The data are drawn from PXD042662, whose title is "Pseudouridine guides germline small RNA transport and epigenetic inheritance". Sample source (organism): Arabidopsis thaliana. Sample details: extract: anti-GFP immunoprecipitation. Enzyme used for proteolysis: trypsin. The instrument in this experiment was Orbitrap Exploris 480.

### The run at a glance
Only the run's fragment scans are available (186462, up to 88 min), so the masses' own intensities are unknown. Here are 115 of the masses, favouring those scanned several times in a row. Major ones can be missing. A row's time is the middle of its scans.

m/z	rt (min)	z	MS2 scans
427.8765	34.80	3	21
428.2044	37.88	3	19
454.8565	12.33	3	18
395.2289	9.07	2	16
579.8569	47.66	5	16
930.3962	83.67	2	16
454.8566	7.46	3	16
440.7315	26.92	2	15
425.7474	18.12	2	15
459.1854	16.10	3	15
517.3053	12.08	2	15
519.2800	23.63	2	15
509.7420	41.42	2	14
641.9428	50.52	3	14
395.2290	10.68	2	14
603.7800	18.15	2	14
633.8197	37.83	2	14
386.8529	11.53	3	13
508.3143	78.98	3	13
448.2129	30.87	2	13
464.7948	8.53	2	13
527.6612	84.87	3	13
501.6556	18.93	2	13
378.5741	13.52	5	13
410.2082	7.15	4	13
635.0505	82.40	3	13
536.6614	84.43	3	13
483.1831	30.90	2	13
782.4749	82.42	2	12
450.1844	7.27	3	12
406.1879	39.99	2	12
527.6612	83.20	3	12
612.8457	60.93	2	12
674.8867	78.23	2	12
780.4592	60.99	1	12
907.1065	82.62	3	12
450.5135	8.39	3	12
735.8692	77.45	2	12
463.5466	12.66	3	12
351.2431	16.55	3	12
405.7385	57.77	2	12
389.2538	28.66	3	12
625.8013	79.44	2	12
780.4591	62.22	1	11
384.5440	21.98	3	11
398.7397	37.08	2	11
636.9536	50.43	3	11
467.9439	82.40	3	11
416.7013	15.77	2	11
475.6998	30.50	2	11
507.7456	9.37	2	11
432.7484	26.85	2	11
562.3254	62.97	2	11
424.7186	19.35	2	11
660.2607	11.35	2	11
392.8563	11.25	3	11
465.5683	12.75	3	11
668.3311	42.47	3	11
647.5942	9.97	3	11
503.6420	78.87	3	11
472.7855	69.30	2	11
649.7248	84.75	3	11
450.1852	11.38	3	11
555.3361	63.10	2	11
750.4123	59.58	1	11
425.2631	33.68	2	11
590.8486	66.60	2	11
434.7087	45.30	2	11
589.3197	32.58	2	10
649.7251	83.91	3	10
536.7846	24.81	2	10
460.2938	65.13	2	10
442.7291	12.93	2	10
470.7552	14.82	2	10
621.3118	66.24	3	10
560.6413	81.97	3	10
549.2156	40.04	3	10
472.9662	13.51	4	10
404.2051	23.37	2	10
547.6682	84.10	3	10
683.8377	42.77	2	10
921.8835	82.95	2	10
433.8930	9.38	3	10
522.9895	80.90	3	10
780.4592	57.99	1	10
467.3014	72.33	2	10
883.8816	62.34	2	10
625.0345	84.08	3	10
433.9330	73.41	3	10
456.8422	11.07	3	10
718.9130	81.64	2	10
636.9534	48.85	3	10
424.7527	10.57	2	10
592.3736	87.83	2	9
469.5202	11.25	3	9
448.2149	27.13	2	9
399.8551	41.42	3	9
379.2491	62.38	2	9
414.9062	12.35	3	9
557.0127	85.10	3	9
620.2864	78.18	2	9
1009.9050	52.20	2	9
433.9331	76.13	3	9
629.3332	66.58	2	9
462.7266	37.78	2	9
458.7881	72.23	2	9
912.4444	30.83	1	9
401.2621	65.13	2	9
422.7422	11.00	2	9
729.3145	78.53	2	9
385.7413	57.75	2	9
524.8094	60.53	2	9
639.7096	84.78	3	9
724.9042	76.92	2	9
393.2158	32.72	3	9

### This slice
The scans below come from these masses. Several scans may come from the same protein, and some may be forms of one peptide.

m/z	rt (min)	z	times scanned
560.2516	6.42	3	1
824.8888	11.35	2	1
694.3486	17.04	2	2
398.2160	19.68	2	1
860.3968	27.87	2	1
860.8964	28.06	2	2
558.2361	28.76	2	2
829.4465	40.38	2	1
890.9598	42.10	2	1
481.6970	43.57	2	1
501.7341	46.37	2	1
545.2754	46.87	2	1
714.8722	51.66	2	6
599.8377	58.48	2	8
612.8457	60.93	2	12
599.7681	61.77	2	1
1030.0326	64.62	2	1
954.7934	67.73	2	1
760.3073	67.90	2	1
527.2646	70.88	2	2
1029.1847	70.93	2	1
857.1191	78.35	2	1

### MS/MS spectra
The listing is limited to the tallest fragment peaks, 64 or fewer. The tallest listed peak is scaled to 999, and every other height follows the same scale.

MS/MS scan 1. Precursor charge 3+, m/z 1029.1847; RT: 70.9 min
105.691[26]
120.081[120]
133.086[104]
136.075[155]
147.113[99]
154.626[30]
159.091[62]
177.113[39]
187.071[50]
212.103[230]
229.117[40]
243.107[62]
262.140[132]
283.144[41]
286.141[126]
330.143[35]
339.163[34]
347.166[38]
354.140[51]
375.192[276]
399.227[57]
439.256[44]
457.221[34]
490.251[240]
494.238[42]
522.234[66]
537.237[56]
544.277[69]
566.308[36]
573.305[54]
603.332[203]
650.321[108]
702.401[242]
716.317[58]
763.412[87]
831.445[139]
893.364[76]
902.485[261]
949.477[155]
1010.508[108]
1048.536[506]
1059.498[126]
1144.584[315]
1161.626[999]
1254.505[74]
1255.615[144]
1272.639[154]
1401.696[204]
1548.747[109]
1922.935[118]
Peak assignments: 147.113 y1; 262.140 y2; 490.251 y4; 603.332 y5; 702.401 y6; 831.445 y7; 902.485 y8; 1144.584 y10; 1272.639 y11; 1401.696 y12; 1548.747 y13; 1922.935 y16; 187.071 b2; 286.141 b3; 399.227 b4; 949.477 b9; 1048.536 b10; 1161.626 b11; 1255.615 y11-NH3; 212.103 PN internal; 229.117 EV internal; 243.107 QN internal; 522.234 PNYF internal; 120.081 imm. F; 136.075 imm. Y
Candidates, best first:
1. GEVILGEHNVLPNYFEQNQAEVLDLDK via the M+2 peak (almost certain)
From: ABC transporter F family member 5 (ABCF5, Q9LV93)

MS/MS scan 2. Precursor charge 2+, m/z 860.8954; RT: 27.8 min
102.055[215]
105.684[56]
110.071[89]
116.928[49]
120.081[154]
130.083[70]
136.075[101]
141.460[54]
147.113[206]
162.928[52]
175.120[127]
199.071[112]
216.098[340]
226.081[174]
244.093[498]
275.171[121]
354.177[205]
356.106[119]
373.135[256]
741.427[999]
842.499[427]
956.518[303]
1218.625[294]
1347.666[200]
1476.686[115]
Peak assignments: 147.113 y1; 275.171 y2; 741.427 y6; 956.518 y8; 1218.625 y10; 1347.666 y11; 1476.686 y12; 244.093 b2; 373.135 b3; 226.081 b2-H2O; 356.106 b3-NH3; 216.098 a2; 354.177 PQQ internal; 102.055 imm. E; 120.081 imm. F
Candidates, best first:
1. NEEEDFNTPQQLQK via the M+1 peak (almost certain)
From: hypothetical protein (At3g13940, A0A7G2EPU5)

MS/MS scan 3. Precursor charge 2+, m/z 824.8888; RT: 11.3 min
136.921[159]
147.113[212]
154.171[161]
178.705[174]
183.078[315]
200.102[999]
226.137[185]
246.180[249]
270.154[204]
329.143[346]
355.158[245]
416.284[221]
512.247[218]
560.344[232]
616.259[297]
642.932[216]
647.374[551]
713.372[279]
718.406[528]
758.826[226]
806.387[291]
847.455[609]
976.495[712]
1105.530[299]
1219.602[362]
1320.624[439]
Peak assignments: 147.113 y1; 246.180 y2; 416.284 y4; 560.344 y6; 647.374 y7; 718.406 y8; 847.455 y9; 976.495 y10; 1105.530 y11; 1219.602 y12; 1320.624 y13; 200.102 b2; 329.143 b3; 183.078 b2-NH3
Candidates, best first:
1. AQETNEEEASGSAVVK (almost certain)
From: hypothetical protein (At3g13940, A0A7G2EPU5)

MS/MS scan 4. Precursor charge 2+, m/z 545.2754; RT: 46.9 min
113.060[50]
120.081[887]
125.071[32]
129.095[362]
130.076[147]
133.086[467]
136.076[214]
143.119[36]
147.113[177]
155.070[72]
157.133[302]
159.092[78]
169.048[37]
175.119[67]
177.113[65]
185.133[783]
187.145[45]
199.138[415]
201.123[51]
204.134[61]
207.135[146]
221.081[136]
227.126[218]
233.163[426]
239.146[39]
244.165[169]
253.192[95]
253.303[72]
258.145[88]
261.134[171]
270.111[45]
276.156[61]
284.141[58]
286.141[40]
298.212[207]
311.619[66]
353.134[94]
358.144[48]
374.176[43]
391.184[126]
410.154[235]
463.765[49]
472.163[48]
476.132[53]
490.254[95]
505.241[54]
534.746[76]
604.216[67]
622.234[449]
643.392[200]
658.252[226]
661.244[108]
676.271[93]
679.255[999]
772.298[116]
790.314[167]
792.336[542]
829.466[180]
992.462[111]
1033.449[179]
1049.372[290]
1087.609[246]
Peak assignments: 147.113 y1; 204.134 y2; 353.134 y3; 410.154 y4; 622.234 y6; 311.619 y6²⁺; 679.255 y7; 792.336 y8; 298.212 b3; 157.133 a2
Candidates, best first:
1. IAILGPN(+0.98)GC(+45.99)GK (almost certain)
From: ABC transporter F family member 5 (ABCF5, Q9LV93)

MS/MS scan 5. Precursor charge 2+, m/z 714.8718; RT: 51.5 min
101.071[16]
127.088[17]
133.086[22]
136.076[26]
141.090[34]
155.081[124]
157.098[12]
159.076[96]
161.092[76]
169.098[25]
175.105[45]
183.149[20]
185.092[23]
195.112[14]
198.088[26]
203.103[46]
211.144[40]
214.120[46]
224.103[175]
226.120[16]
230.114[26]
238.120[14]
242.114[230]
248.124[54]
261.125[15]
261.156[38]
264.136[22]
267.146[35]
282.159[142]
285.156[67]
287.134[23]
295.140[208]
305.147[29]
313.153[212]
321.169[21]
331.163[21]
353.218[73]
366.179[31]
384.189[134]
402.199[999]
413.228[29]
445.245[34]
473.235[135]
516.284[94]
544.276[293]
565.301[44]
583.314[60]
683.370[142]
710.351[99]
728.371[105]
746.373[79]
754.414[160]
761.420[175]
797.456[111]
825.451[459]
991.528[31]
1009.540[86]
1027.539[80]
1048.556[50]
Peak assignments: 161.092 y2; 248.124 y3; 305.147 y4; 402.199 y5; 473.235 y6; 683.370 y8; 203.103 b2; 583.314 b6; 746.373 b7; 1027.539 b10; 230.114 y3-H2O; 287.134 y4-H2O; 384.189 y5-H2O; 185.092 b2-H2O; 565.301 b6-H2O; 728.371 b7-H2O; 1009.540 b10-H2O; 175.105 a2; 224.103 PGS-H2O internal; 226.120 APG internal; 242.114 PGS internal; 313.153 APGS internal; 445.245 YPLA internal; 544.276 PPSVY internal; 136.076 imm. Y
Candidates, best first:
1. TTPPSVYPLAPGSAA (almost certain)

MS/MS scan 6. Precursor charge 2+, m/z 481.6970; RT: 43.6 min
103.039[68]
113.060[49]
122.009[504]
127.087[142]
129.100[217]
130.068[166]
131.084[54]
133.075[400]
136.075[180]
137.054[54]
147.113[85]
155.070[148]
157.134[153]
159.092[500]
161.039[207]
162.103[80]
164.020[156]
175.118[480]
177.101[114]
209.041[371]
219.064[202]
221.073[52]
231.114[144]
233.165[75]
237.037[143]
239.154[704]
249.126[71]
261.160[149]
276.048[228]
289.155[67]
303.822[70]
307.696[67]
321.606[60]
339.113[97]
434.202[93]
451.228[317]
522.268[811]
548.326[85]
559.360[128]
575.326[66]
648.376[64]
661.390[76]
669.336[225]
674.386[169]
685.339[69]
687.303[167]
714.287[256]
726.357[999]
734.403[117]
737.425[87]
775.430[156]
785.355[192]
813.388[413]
Peak assignments: 175.118 y1; 451.228 y3; 522.268 y4; 669.336 y5; 726.357 y6; 813.388 y7; 237.037 b2; 434.202 y3-NH3; 276.048 b3-H2O; 122.009 a1; 209.041 a2
Candidates, best first:
1. C(+45.99)SGFAFER (almost certain)
From: 12S seed storage protein CRB (CRB, P15456)

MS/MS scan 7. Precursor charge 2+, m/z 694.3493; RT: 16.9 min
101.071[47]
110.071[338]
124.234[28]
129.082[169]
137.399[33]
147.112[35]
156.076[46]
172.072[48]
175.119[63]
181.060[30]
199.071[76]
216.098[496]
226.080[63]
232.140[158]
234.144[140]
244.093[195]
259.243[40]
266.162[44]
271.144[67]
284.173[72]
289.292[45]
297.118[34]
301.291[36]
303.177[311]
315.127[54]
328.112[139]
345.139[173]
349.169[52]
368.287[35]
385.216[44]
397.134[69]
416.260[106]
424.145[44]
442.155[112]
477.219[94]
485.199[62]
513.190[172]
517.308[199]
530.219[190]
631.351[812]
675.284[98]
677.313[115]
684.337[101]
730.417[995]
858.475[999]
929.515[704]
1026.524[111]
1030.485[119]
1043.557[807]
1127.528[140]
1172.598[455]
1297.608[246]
Peak assignments: 175.119 y1; 232.140 y2; 303.177 y3; 416.260 y4; 517.308 y5; 631.351 y6; 730.417 y7; 858.475 y8; 929.515 y9; 1043.557 y10; 1172.598 y11; 216.098 b2; 345.139 b3; 530.219 b5; 1026.524 y10-NH3; 199.071 b2-NH3; 328.112 b3-NH3; 442.155 b4-NH3; 513.190 b5-NH3; 226.080 NE-H2O internal; 244.093 NE internal; 297.118 ENA-H2O internal; 315.127 ENA internal; 101.071 imm. Q
Candidates, best first:
1. TNENAQVNTLAGR (almost certain)
From: 12S seed storage protein CRB (CRB, P15456)

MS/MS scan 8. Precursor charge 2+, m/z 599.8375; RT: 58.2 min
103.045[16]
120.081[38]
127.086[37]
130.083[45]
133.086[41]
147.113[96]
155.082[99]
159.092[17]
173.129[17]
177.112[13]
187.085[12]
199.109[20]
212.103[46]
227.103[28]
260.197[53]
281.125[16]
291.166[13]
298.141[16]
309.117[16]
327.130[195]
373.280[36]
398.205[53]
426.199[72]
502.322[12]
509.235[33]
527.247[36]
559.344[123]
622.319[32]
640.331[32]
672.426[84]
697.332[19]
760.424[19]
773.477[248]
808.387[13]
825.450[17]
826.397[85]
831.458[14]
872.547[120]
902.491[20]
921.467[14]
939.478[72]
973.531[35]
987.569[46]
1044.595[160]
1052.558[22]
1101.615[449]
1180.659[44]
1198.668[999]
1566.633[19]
Peak assignments: 147.113 y1; 260.197 y2; 373.280 y3; 502.322 y4; 559.344 y5; 672.426 y6; 773.477 y7; 872.547 y8; 987.569 y9; 1044.595 y10; 1101.615 y11; 155.082 b2; 212.103 b3; 327.130 b4; 426.199 b5; 527.247 b6; 640.331 b7; 826.397 b9; 939.478 b10; 1052.558 b11; 309.117 b4-H2O; 509.235 b6-H2O; 622.319 b7-H2O; 808.387 b9-H2O; 921.467 b10-H2O; 127.086 a2; 398.205 a5; 1198.668 p
Candidates, best first:
1. PGGDVTIGELLK (highly likely)
From: Phospholipase D alpha 1 (PLDALPHA1, Q38882)

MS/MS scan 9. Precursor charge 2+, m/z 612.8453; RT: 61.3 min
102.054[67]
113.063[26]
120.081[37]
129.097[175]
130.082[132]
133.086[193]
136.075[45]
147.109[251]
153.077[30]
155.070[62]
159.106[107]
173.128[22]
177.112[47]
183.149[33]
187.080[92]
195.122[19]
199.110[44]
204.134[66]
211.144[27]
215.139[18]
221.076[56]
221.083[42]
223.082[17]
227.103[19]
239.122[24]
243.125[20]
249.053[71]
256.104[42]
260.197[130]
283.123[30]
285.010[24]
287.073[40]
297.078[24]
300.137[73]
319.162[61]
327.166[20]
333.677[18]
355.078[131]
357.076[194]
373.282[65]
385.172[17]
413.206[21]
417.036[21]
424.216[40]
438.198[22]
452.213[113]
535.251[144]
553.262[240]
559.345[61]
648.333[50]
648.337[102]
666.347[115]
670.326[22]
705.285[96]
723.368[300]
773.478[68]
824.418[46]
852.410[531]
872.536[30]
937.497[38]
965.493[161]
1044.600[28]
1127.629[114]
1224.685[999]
Peak assignments: none
Candidates, best first: none found

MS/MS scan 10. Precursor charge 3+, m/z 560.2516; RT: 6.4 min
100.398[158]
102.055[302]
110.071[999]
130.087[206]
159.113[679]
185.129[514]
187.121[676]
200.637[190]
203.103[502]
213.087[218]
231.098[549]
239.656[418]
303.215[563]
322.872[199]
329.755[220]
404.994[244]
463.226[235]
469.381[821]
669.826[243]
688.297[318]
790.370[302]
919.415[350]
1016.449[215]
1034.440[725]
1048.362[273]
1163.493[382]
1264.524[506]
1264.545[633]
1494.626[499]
Peak assignments: 303.215 y2; 790.370 y6; 919.415 y7; 1034.440 y8; 1163.493 y9; 1264.524 y10; 1494.626 y12; 185.129 b2; 102.055 imm. E
Candidates, best first:
1. IATETEDENEEDKR (almost certain)
From: hypothetical protein (At3g13940, A0A7G2EPU5)

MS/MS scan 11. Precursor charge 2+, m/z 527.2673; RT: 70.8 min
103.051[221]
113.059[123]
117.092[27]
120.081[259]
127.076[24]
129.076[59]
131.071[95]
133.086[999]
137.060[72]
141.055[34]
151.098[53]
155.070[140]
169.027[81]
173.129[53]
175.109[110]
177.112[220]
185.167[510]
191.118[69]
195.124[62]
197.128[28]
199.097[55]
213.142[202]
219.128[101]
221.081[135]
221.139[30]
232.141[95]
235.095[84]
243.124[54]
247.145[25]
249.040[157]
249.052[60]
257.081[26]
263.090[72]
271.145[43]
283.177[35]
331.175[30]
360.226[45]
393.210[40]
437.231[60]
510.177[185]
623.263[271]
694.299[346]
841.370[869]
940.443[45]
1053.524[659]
Peak assignments: 232.141 y2; 510.177 y4; 623.263 y5; 694.299 y6; 841.370 y7; 940.443 y8; 360.226 b3; 185.167 a2; 1053.524 p; 120.081 imm. F
Candidates, best first:
1. LVFAIC(+45.99)EGR (highly likely)
From: Small ribosomal subunit protein uS2c (rps2, P56797)

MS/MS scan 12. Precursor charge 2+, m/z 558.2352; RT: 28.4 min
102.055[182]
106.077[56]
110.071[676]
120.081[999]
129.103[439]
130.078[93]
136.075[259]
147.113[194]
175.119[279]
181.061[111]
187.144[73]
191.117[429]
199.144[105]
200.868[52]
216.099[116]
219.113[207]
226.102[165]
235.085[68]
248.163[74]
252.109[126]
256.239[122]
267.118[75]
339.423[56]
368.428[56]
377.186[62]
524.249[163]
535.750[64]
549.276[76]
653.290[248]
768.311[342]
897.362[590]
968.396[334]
Peak assignments: 175.119 y1; 524.249 y4; 653.290 y5; 768.311 y6; 897.362 y7; 968.396 y8; 219.113 b2; 191.117 a2; 102.055 imm. E; 120.081 imm. F
Candidates, best first:
1. FAEDEFSDR (almost certain)
From: Serine/threonine-protein kinase PRP4 homolog (C24_LOCUS13896, A0A5S9XH86)

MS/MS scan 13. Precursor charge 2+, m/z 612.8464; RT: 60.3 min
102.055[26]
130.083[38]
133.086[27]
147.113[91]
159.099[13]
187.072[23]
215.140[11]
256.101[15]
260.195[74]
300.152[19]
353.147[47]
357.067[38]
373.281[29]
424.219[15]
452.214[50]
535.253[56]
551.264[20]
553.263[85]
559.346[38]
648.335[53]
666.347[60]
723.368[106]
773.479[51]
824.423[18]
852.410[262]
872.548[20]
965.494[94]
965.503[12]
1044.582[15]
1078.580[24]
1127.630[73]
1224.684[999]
Peak assignments: 147.113 y1; 260.195 y2; 373.281 y3; 723.368 b7; 852.410 b8; 965.494 b9; 1078.580 b10; 1224.684 p; 102.055 imm. E
Candidates, best first:
1. (+26.02)-NPLSSTPELLK (less likely)
2. PSQHMQKKIK (less likely)
More than one peptide fits the precursor and some of the fragments.
From: hypothetical protein (AXX17_At1g17570, A0A178W8A2), if the peptide is right

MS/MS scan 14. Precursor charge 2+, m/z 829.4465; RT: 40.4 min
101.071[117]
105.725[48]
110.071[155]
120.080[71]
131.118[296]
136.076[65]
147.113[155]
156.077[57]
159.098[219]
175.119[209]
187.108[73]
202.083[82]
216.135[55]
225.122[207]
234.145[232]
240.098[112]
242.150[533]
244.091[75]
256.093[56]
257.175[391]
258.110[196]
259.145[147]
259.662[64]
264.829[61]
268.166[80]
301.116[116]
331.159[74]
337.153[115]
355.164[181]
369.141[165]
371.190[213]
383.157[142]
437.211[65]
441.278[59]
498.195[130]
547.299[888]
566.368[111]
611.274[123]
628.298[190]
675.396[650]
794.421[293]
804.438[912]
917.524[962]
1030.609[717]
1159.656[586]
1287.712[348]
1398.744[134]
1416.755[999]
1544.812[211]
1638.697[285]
Peak assignments: 175.119 y1; 547.299 y4; 675.396 y5; 804.438 y6; 917.524 y7; 1030.609 y8; 1159.656 y9; 1287.712 y10; 1416.755 y11; 1544.812 y12; 242.150 b2; 371.190 b3; 628.298 b5; 1398.744 y11-H2O; 225.122 b2-NH3; 611.274 b5-NH3; 240.098 QE-H2O internal; 258.110 QE internal; 101.071 imm. Q; 120.080 imm. F
Candidates, best first:
1. LQEQELIEKPFQR (almost certain)
From: ABC transporter F family member 5 (ABCF5, Q9LV93)

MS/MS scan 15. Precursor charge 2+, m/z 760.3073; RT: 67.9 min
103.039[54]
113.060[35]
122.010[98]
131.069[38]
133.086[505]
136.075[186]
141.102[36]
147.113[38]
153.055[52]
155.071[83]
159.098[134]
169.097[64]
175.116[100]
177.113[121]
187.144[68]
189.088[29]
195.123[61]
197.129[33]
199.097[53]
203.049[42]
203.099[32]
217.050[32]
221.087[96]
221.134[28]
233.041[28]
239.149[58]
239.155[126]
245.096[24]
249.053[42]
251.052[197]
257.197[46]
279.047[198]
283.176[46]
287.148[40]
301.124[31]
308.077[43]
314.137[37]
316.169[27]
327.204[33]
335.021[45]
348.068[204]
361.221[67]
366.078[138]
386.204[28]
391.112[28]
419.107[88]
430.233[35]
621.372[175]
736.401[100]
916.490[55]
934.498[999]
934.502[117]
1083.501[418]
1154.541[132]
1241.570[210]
Peak assignments: 175.116 y1; 361.221 y3; 621.372 y5; 736.401 y6; 934.498 y8; 1083.501 y9; 1154.541 y10; 1241.570 y11; 279.047 b2; 366.078 b3; 916.490 y8-H2O; 348.068 b3-H2O; 419.107 b4-H2O; 122.010 a1; 251.052 a2; 314.137 PTD internal
Candidates, best first:
1. C(+45.99)ESAC(+45.99)PTDFLSVR (almost certain)
From: Photosystem I iron-sulfur center (psaC, P62090)

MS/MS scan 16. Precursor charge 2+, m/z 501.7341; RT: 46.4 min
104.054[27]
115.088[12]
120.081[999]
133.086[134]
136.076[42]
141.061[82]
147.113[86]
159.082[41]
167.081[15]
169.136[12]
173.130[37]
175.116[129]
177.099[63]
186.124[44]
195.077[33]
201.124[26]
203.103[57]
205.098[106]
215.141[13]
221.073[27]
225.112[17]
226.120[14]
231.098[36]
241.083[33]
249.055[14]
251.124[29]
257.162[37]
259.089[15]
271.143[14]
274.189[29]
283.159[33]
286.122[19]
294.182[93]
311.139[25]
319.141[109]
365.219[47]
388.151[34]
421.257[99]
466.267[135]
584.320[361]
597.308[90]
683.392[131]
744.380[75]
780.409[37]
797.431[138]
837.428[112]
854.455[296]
Peak assignments: 147.113 y1; 294.182 y2; 365.219 y3; 466.267 y4; 597.308 y5; 744.380 y6; 259.089 b2; 241.083 b2-H2O; 388.151 b3-H2O; 231.098 a2; 104.054 imm. M; 120.081 imm. F
Candidates, best first:
1. EEFMTAFK (almost certain)
From: ABC transporter F family member 5 (ABCF5, Q9LV93)

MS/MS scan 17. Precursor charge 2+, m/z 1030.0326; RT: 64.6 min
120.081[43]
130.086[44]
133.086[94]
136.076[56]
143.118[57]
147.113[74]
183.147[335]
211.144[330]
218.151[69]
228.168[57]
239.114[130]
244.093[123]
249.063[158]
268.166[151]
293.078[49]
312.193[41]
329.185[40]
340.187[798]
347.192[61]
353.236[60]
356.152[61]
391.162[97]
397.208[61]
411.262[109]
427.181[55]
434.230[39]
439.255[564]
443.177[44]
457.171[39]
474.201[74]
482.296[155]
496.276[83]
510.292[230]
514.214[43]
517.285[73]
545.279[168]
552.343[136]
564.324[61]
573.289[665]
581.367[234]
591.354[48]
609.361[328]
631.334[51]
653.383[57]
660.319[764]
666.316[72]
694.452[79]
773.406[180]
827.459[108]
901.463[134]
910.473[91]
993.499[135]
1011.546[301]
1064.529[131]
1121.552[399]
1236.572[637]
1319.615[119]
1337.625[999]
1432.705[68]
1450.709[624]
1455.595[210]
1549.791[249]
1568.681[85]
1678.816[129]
Peak assignments: 147.113 y1; 218.151 y2; 347.192 y3; 573.289 y5; 660.319 y6; 773.406 y7; 901.463 y8; 1064.529 y9; 1121.552 y10; 1236.572 y11; 1337.625 y12; 1450.709 y13; 1549.791 y14; 1678.816 y15; 268.166 b3; 510.292 b5; 609.361 b6; 130.086 y1-NH3; 329.185 y3-H2O; 1319.615 y12-H2O; 1432.705 y13-H2O; 591.354 b6-H2O; 143.118 a2; 482.296 a5; 581.367 a6; 211.144 LP internal; 340.187 PLE internal; 427.181 PEEA internal; 439.255 PLEV internal; 443.177 SPEE internal; 552.343 PLEVI internal; 136.076 imm. Y
Candidates, best first:
1. GLPLEVITN(+0.98)GYQISPEEAK (almost certain)
From: 12S seed storage protein CRB (CRB, P15456)

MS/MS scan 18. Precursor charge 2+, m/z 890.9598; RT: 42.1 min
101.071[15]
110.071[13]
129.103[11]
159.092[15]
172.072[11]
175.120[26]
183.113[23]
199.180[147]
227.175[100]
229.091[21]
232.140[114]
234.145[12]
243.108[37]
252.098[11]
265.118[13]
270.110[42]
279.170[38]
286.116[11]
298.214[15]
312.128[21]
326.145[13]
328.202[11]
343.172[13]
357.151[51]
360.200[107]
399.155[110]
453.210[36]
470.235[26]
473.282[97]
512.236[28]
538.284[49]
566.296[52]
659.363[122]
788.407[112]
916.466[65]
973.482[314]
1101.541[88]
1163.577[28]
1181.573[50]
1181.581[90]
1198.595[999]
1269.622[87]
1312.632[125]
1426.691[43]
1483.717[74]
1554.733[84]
Peak assignments: 175.120 y1; 232.140 y2; 360.200 y3; 473.282 y4; 659.363 y5; 788.407 y6; 916.466 y7; 973.482 y8; 1101.541 y9; 1198.595 y10; 1312.632 y11; 1426.691 y12; 1483.717 y13; 1554.733 y14; 227.175 b2; 298.214 b3; 343.172 y3-NH3; 1181.573 y10-NH3; 566.296 b6-NH3; 199.180 a2; 172.072 GN internal; 243.108 AGN internal; 286.116 GNN internal; 326.145 NNP internal; 357.151 AGNN internal; 101.071 imm. Q; 159.092 imm. W
Candidates, best first:
1. LIAGNNPQGQEWLQGR (almost certain)
From: 12S seed storage protein CRB (CRB, P15456)

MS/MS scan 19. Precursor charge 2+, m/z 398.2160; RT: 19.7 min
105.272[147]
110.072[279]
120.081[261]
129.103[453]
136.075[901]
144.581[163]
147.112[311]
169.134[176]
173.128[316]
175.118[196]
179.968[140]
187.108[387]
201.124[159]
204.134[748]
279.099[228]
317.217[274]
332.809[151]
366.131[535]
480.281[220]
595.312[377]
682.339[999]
Peak assignments: 147.112 y1; 204.134 y2; 317.217 y3; 480.281 y4; 595.312 y5; 682.339 y6; 201.124 b2; 129.103 y1-H2O; 187.108 y2-NH3; 173.128 a2; 279.099 DY internal; 366.131 SDY internal; 136.075 imm. Y
Candidates, best first:
1. LSDYIGK (almost certain)
From: 2-Cys peroxiredoxin BAS1, chloroplastic (BAS1, Q96291)

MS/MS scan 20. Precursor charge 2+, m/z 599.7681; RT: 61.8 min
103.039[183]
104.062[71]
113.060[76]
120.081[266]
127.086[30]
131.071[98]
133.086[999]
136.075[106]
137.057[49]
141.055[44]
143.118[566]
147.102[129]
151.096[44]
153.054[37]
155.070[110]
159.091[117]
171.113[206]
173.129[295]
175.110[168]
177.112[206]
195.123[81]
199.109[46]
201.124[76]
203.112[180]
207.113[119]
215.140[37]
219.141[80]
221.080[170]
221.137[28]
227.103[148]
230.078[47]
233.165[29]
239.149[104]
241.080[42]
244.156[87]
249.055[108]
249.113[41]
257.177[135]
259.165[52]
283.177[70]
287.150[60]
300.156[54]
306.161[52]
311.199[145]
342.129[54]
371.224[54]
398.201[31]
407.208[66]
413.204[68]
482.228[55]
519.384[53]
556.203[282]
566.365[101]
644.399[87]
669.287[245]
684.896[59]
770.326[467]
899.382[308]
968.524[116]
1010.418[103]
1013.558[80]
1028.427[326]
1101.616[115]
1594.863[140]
Peak assignments: 306.161 y2; 407.208 y3; 556.203 y4; 669.287 y5; 770.326 y6; 899.382 y7; 1028.427 y8; 171.113 b2; 300.156 b3; 1010.418 y8-H2O; 143.118 a2
Candidates, best first:
1. GLEETLC(+45.99)TMR (almost certain)
From: 12S seed storage protein CRB (CRB, P15456)

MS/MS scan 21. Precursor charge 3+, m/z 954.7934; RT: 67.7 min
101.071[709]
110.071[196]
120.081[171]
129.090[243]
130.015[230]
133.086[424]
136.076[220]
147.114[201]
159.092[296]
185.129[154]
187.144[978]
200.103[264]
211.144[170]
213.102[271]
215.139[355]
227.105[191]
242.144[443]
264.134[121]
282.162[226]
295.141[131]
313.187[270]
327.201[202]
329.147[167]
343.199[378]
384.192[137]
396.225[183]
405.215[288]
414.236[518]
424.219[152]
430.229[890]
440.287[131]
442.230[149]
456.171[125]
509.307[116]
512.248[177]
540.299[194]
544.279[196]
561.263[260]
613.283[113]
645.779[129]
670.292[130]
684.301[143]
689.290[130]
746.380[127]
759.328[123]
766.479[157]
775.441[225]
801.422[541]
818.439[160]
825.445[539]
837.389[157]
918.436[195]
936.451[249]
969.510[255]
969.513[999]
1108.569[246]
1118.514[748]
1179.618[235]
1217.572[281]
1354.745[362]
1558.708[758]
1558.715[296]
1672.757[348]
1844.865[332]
Peak assignments: 147.114 y1; 430.229 y4; 801.422 y7; 969.513 y9; 1118.514 y10; 1217.572 y11; 1558.708 y14; 1672.757 y15; 215.139 b2; 343.199 b3; 414.236 b4; 818.439 b7; 396.225 b4-H2O; 509.307 b5-H2O; 187.144 a2; 185.129 AL internal; 200.103 QA internal; 313.187 LQA internal; 405.215 LQY internal; 456.171 ENPD internal; 101.071 imm. Q; 136.076 imm. Y; 159.092 imm. W
Candidates, best first:
1. TLQALQYIQENPDEVC(+45.99)PAGWKPGEK via the M+2 peak (highly likely)
From: 2-Cys peroxiredoxin BAS1, chloroplastic (BAS1, Q96291)

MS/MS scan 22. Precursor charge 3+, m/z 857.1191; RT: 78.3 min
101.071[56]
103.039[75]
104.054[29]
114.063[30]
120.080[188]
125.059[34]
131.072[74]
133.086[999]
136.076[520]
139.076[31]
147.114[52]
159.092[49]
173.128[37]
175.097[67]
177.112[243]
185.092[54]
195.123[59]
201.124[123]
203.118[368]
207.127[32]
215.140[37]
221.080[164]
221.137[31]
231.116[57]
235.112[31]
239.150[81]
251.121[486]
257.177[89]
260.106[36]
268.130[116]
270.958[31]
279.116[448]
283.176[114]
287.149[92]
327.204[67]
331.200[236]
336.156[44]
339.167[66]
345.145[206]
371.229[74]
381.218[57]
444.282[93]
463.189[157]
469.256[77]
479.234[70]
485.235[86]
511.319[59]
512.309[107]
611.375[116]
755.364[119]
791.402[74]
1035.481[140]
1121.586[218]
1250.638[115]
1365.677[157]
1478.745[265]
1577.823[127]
Peak assignments: 147.114 y1; 331.200 y3; 444.282 y4; 1121.586 y10; 1250.638 y11; 1365.677 y12; 1478.745 y13; 1577.823 y14; 279.116 b2; 479.234 b4; 251.121 a2; 512.309 PSTLL internal; 611.375 PSTLLV internal; 104.054 imm. M; 120.080 imm. F
Candidates, best first:
1. FMVTPSTLLVLDEPTNHLDIPSK via the M+2 peak (highly likely)
From: ABC transporter F family member 5 (ABCF5, Q9LV93)

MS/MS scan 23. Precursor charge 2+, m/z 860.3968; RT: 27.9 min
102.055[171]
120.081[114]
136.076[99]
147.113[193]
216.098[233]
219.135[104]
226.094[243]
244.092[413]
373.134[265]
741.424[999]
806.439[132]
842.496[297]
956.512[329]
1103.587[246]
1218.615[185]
Peak assignments: 147.113 y1; 741.424 y6; 956.512 y8; 1103.587 y9; 1218.615 y10; 244.092 b2; 373.134 b3; 216.098 a2; 102.055 imm. E; 120.081 imm. F
Candidates, best first:
1. NEEEDFNTPQQLQK (almost certain)
From: hypothetical protein (At3g13940, A0A7G2EPU5)

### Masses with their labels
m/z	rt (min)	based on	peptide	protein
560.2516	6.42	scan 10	IATETEDENEEDKR	hypothetical protein (A0A7G2EPU5)
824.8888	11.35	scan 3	AQETNEEEASGSAVVK	hypothetical protein (A0A7G2EPU5)
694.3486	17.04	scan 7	TNENAQVNTLAGR	CRB
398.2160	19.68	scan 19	LSDYIGK	BAS1
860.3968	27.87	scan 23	NEEEDFNTPQQLQK	hypothetical protein (A0A7G2EPU5)
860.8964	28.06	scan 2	NEEEDFNTPQQLQK via the M+1 peak	hypothetical protein (A0A7G2EPU5)
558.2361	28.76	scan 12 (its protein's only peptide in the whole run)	FAEDEFSDR	Serine/threonine-protein kinase PRP4 homolog (A0A5S9XH86) (rests on one peptide)
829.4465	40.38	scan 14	LQEQELIEKPFQR	ABCF5
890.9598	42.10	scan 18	LIAGNNPQGQEWLQGR	CRB
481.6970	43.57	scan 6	C(+45.99)SGFAFER	CRB
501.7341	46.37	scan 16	EEFMTAFK	ABCF5
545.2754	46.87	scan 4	IAILGPN(+0.98)GC(+45.99)GK	ABCF5
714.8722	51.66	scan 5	TTPPSVYPLAPGSAA	-
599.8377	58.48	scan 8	PGGDVTIGELLK	PLDALPHA1
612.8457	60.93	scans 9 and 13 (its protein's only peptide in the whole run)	(+26.02)-NPLSSTPELLK (only a guess)	hypothetical protein (A0A178W8A2), if the peptide is right (rests on one peptide)
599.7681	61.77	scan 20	GLEETLC(+45.99)TMR	CRB
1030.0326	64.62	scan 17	GLPLEVITN(+0.98)GYQISPEEAK	CRB
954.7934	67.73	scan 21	TLQALQYIQENPDEVC(+45.99)PAGWKPGEK via the M+2 peak	BAS1
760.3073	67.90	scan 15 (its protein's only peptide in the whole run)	C(+45.99)ESAC(+45.99)PTDFLSVR	psaC (rests on one peptide)
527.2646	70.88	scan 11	LVFAIC(+45.99)EGR	rps2
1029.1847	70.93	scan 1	GEVILGEHNVLPNYFEQNQAEVLDLDK via the M+2 peak	ABCF5
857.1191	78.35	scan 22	FMVTPSTLLVLDEPTNHLDIPSK via the M+2 peak	ABCF5

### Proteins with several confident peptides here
- Scans 1, 4, 14, 16 and 22: 5 peptides of ABC transporter F family member 5 (ABCF5, Q9LV93). These scans cover residues 180-187, 395-407, 453-463, 479-505 and 557-579 of its 692 residues.
- Scans 2, 3, 10 and 23: 3 peptides of hypothetical protein (At3g13940, A0A7G2EPU5). These scans cover residues 11-24, 32-45 and 164-179 of its 442 residues.
- Scans 6, 7, 17, 18 and 20: 5 peptides of 12S seed storage protein CRB (CRB, P15456). These scans cover residues 63-70, 185-200, 270-279, 395-407 and 413-431 of its 455 residues.
- Scans 19 and 21: 2 peptides of 2-Cys peroxiredoxin BAS1, chloroplastic (BAS1, Q96291). These scans cover residues 97-103 and 226-250 of its 266 residues.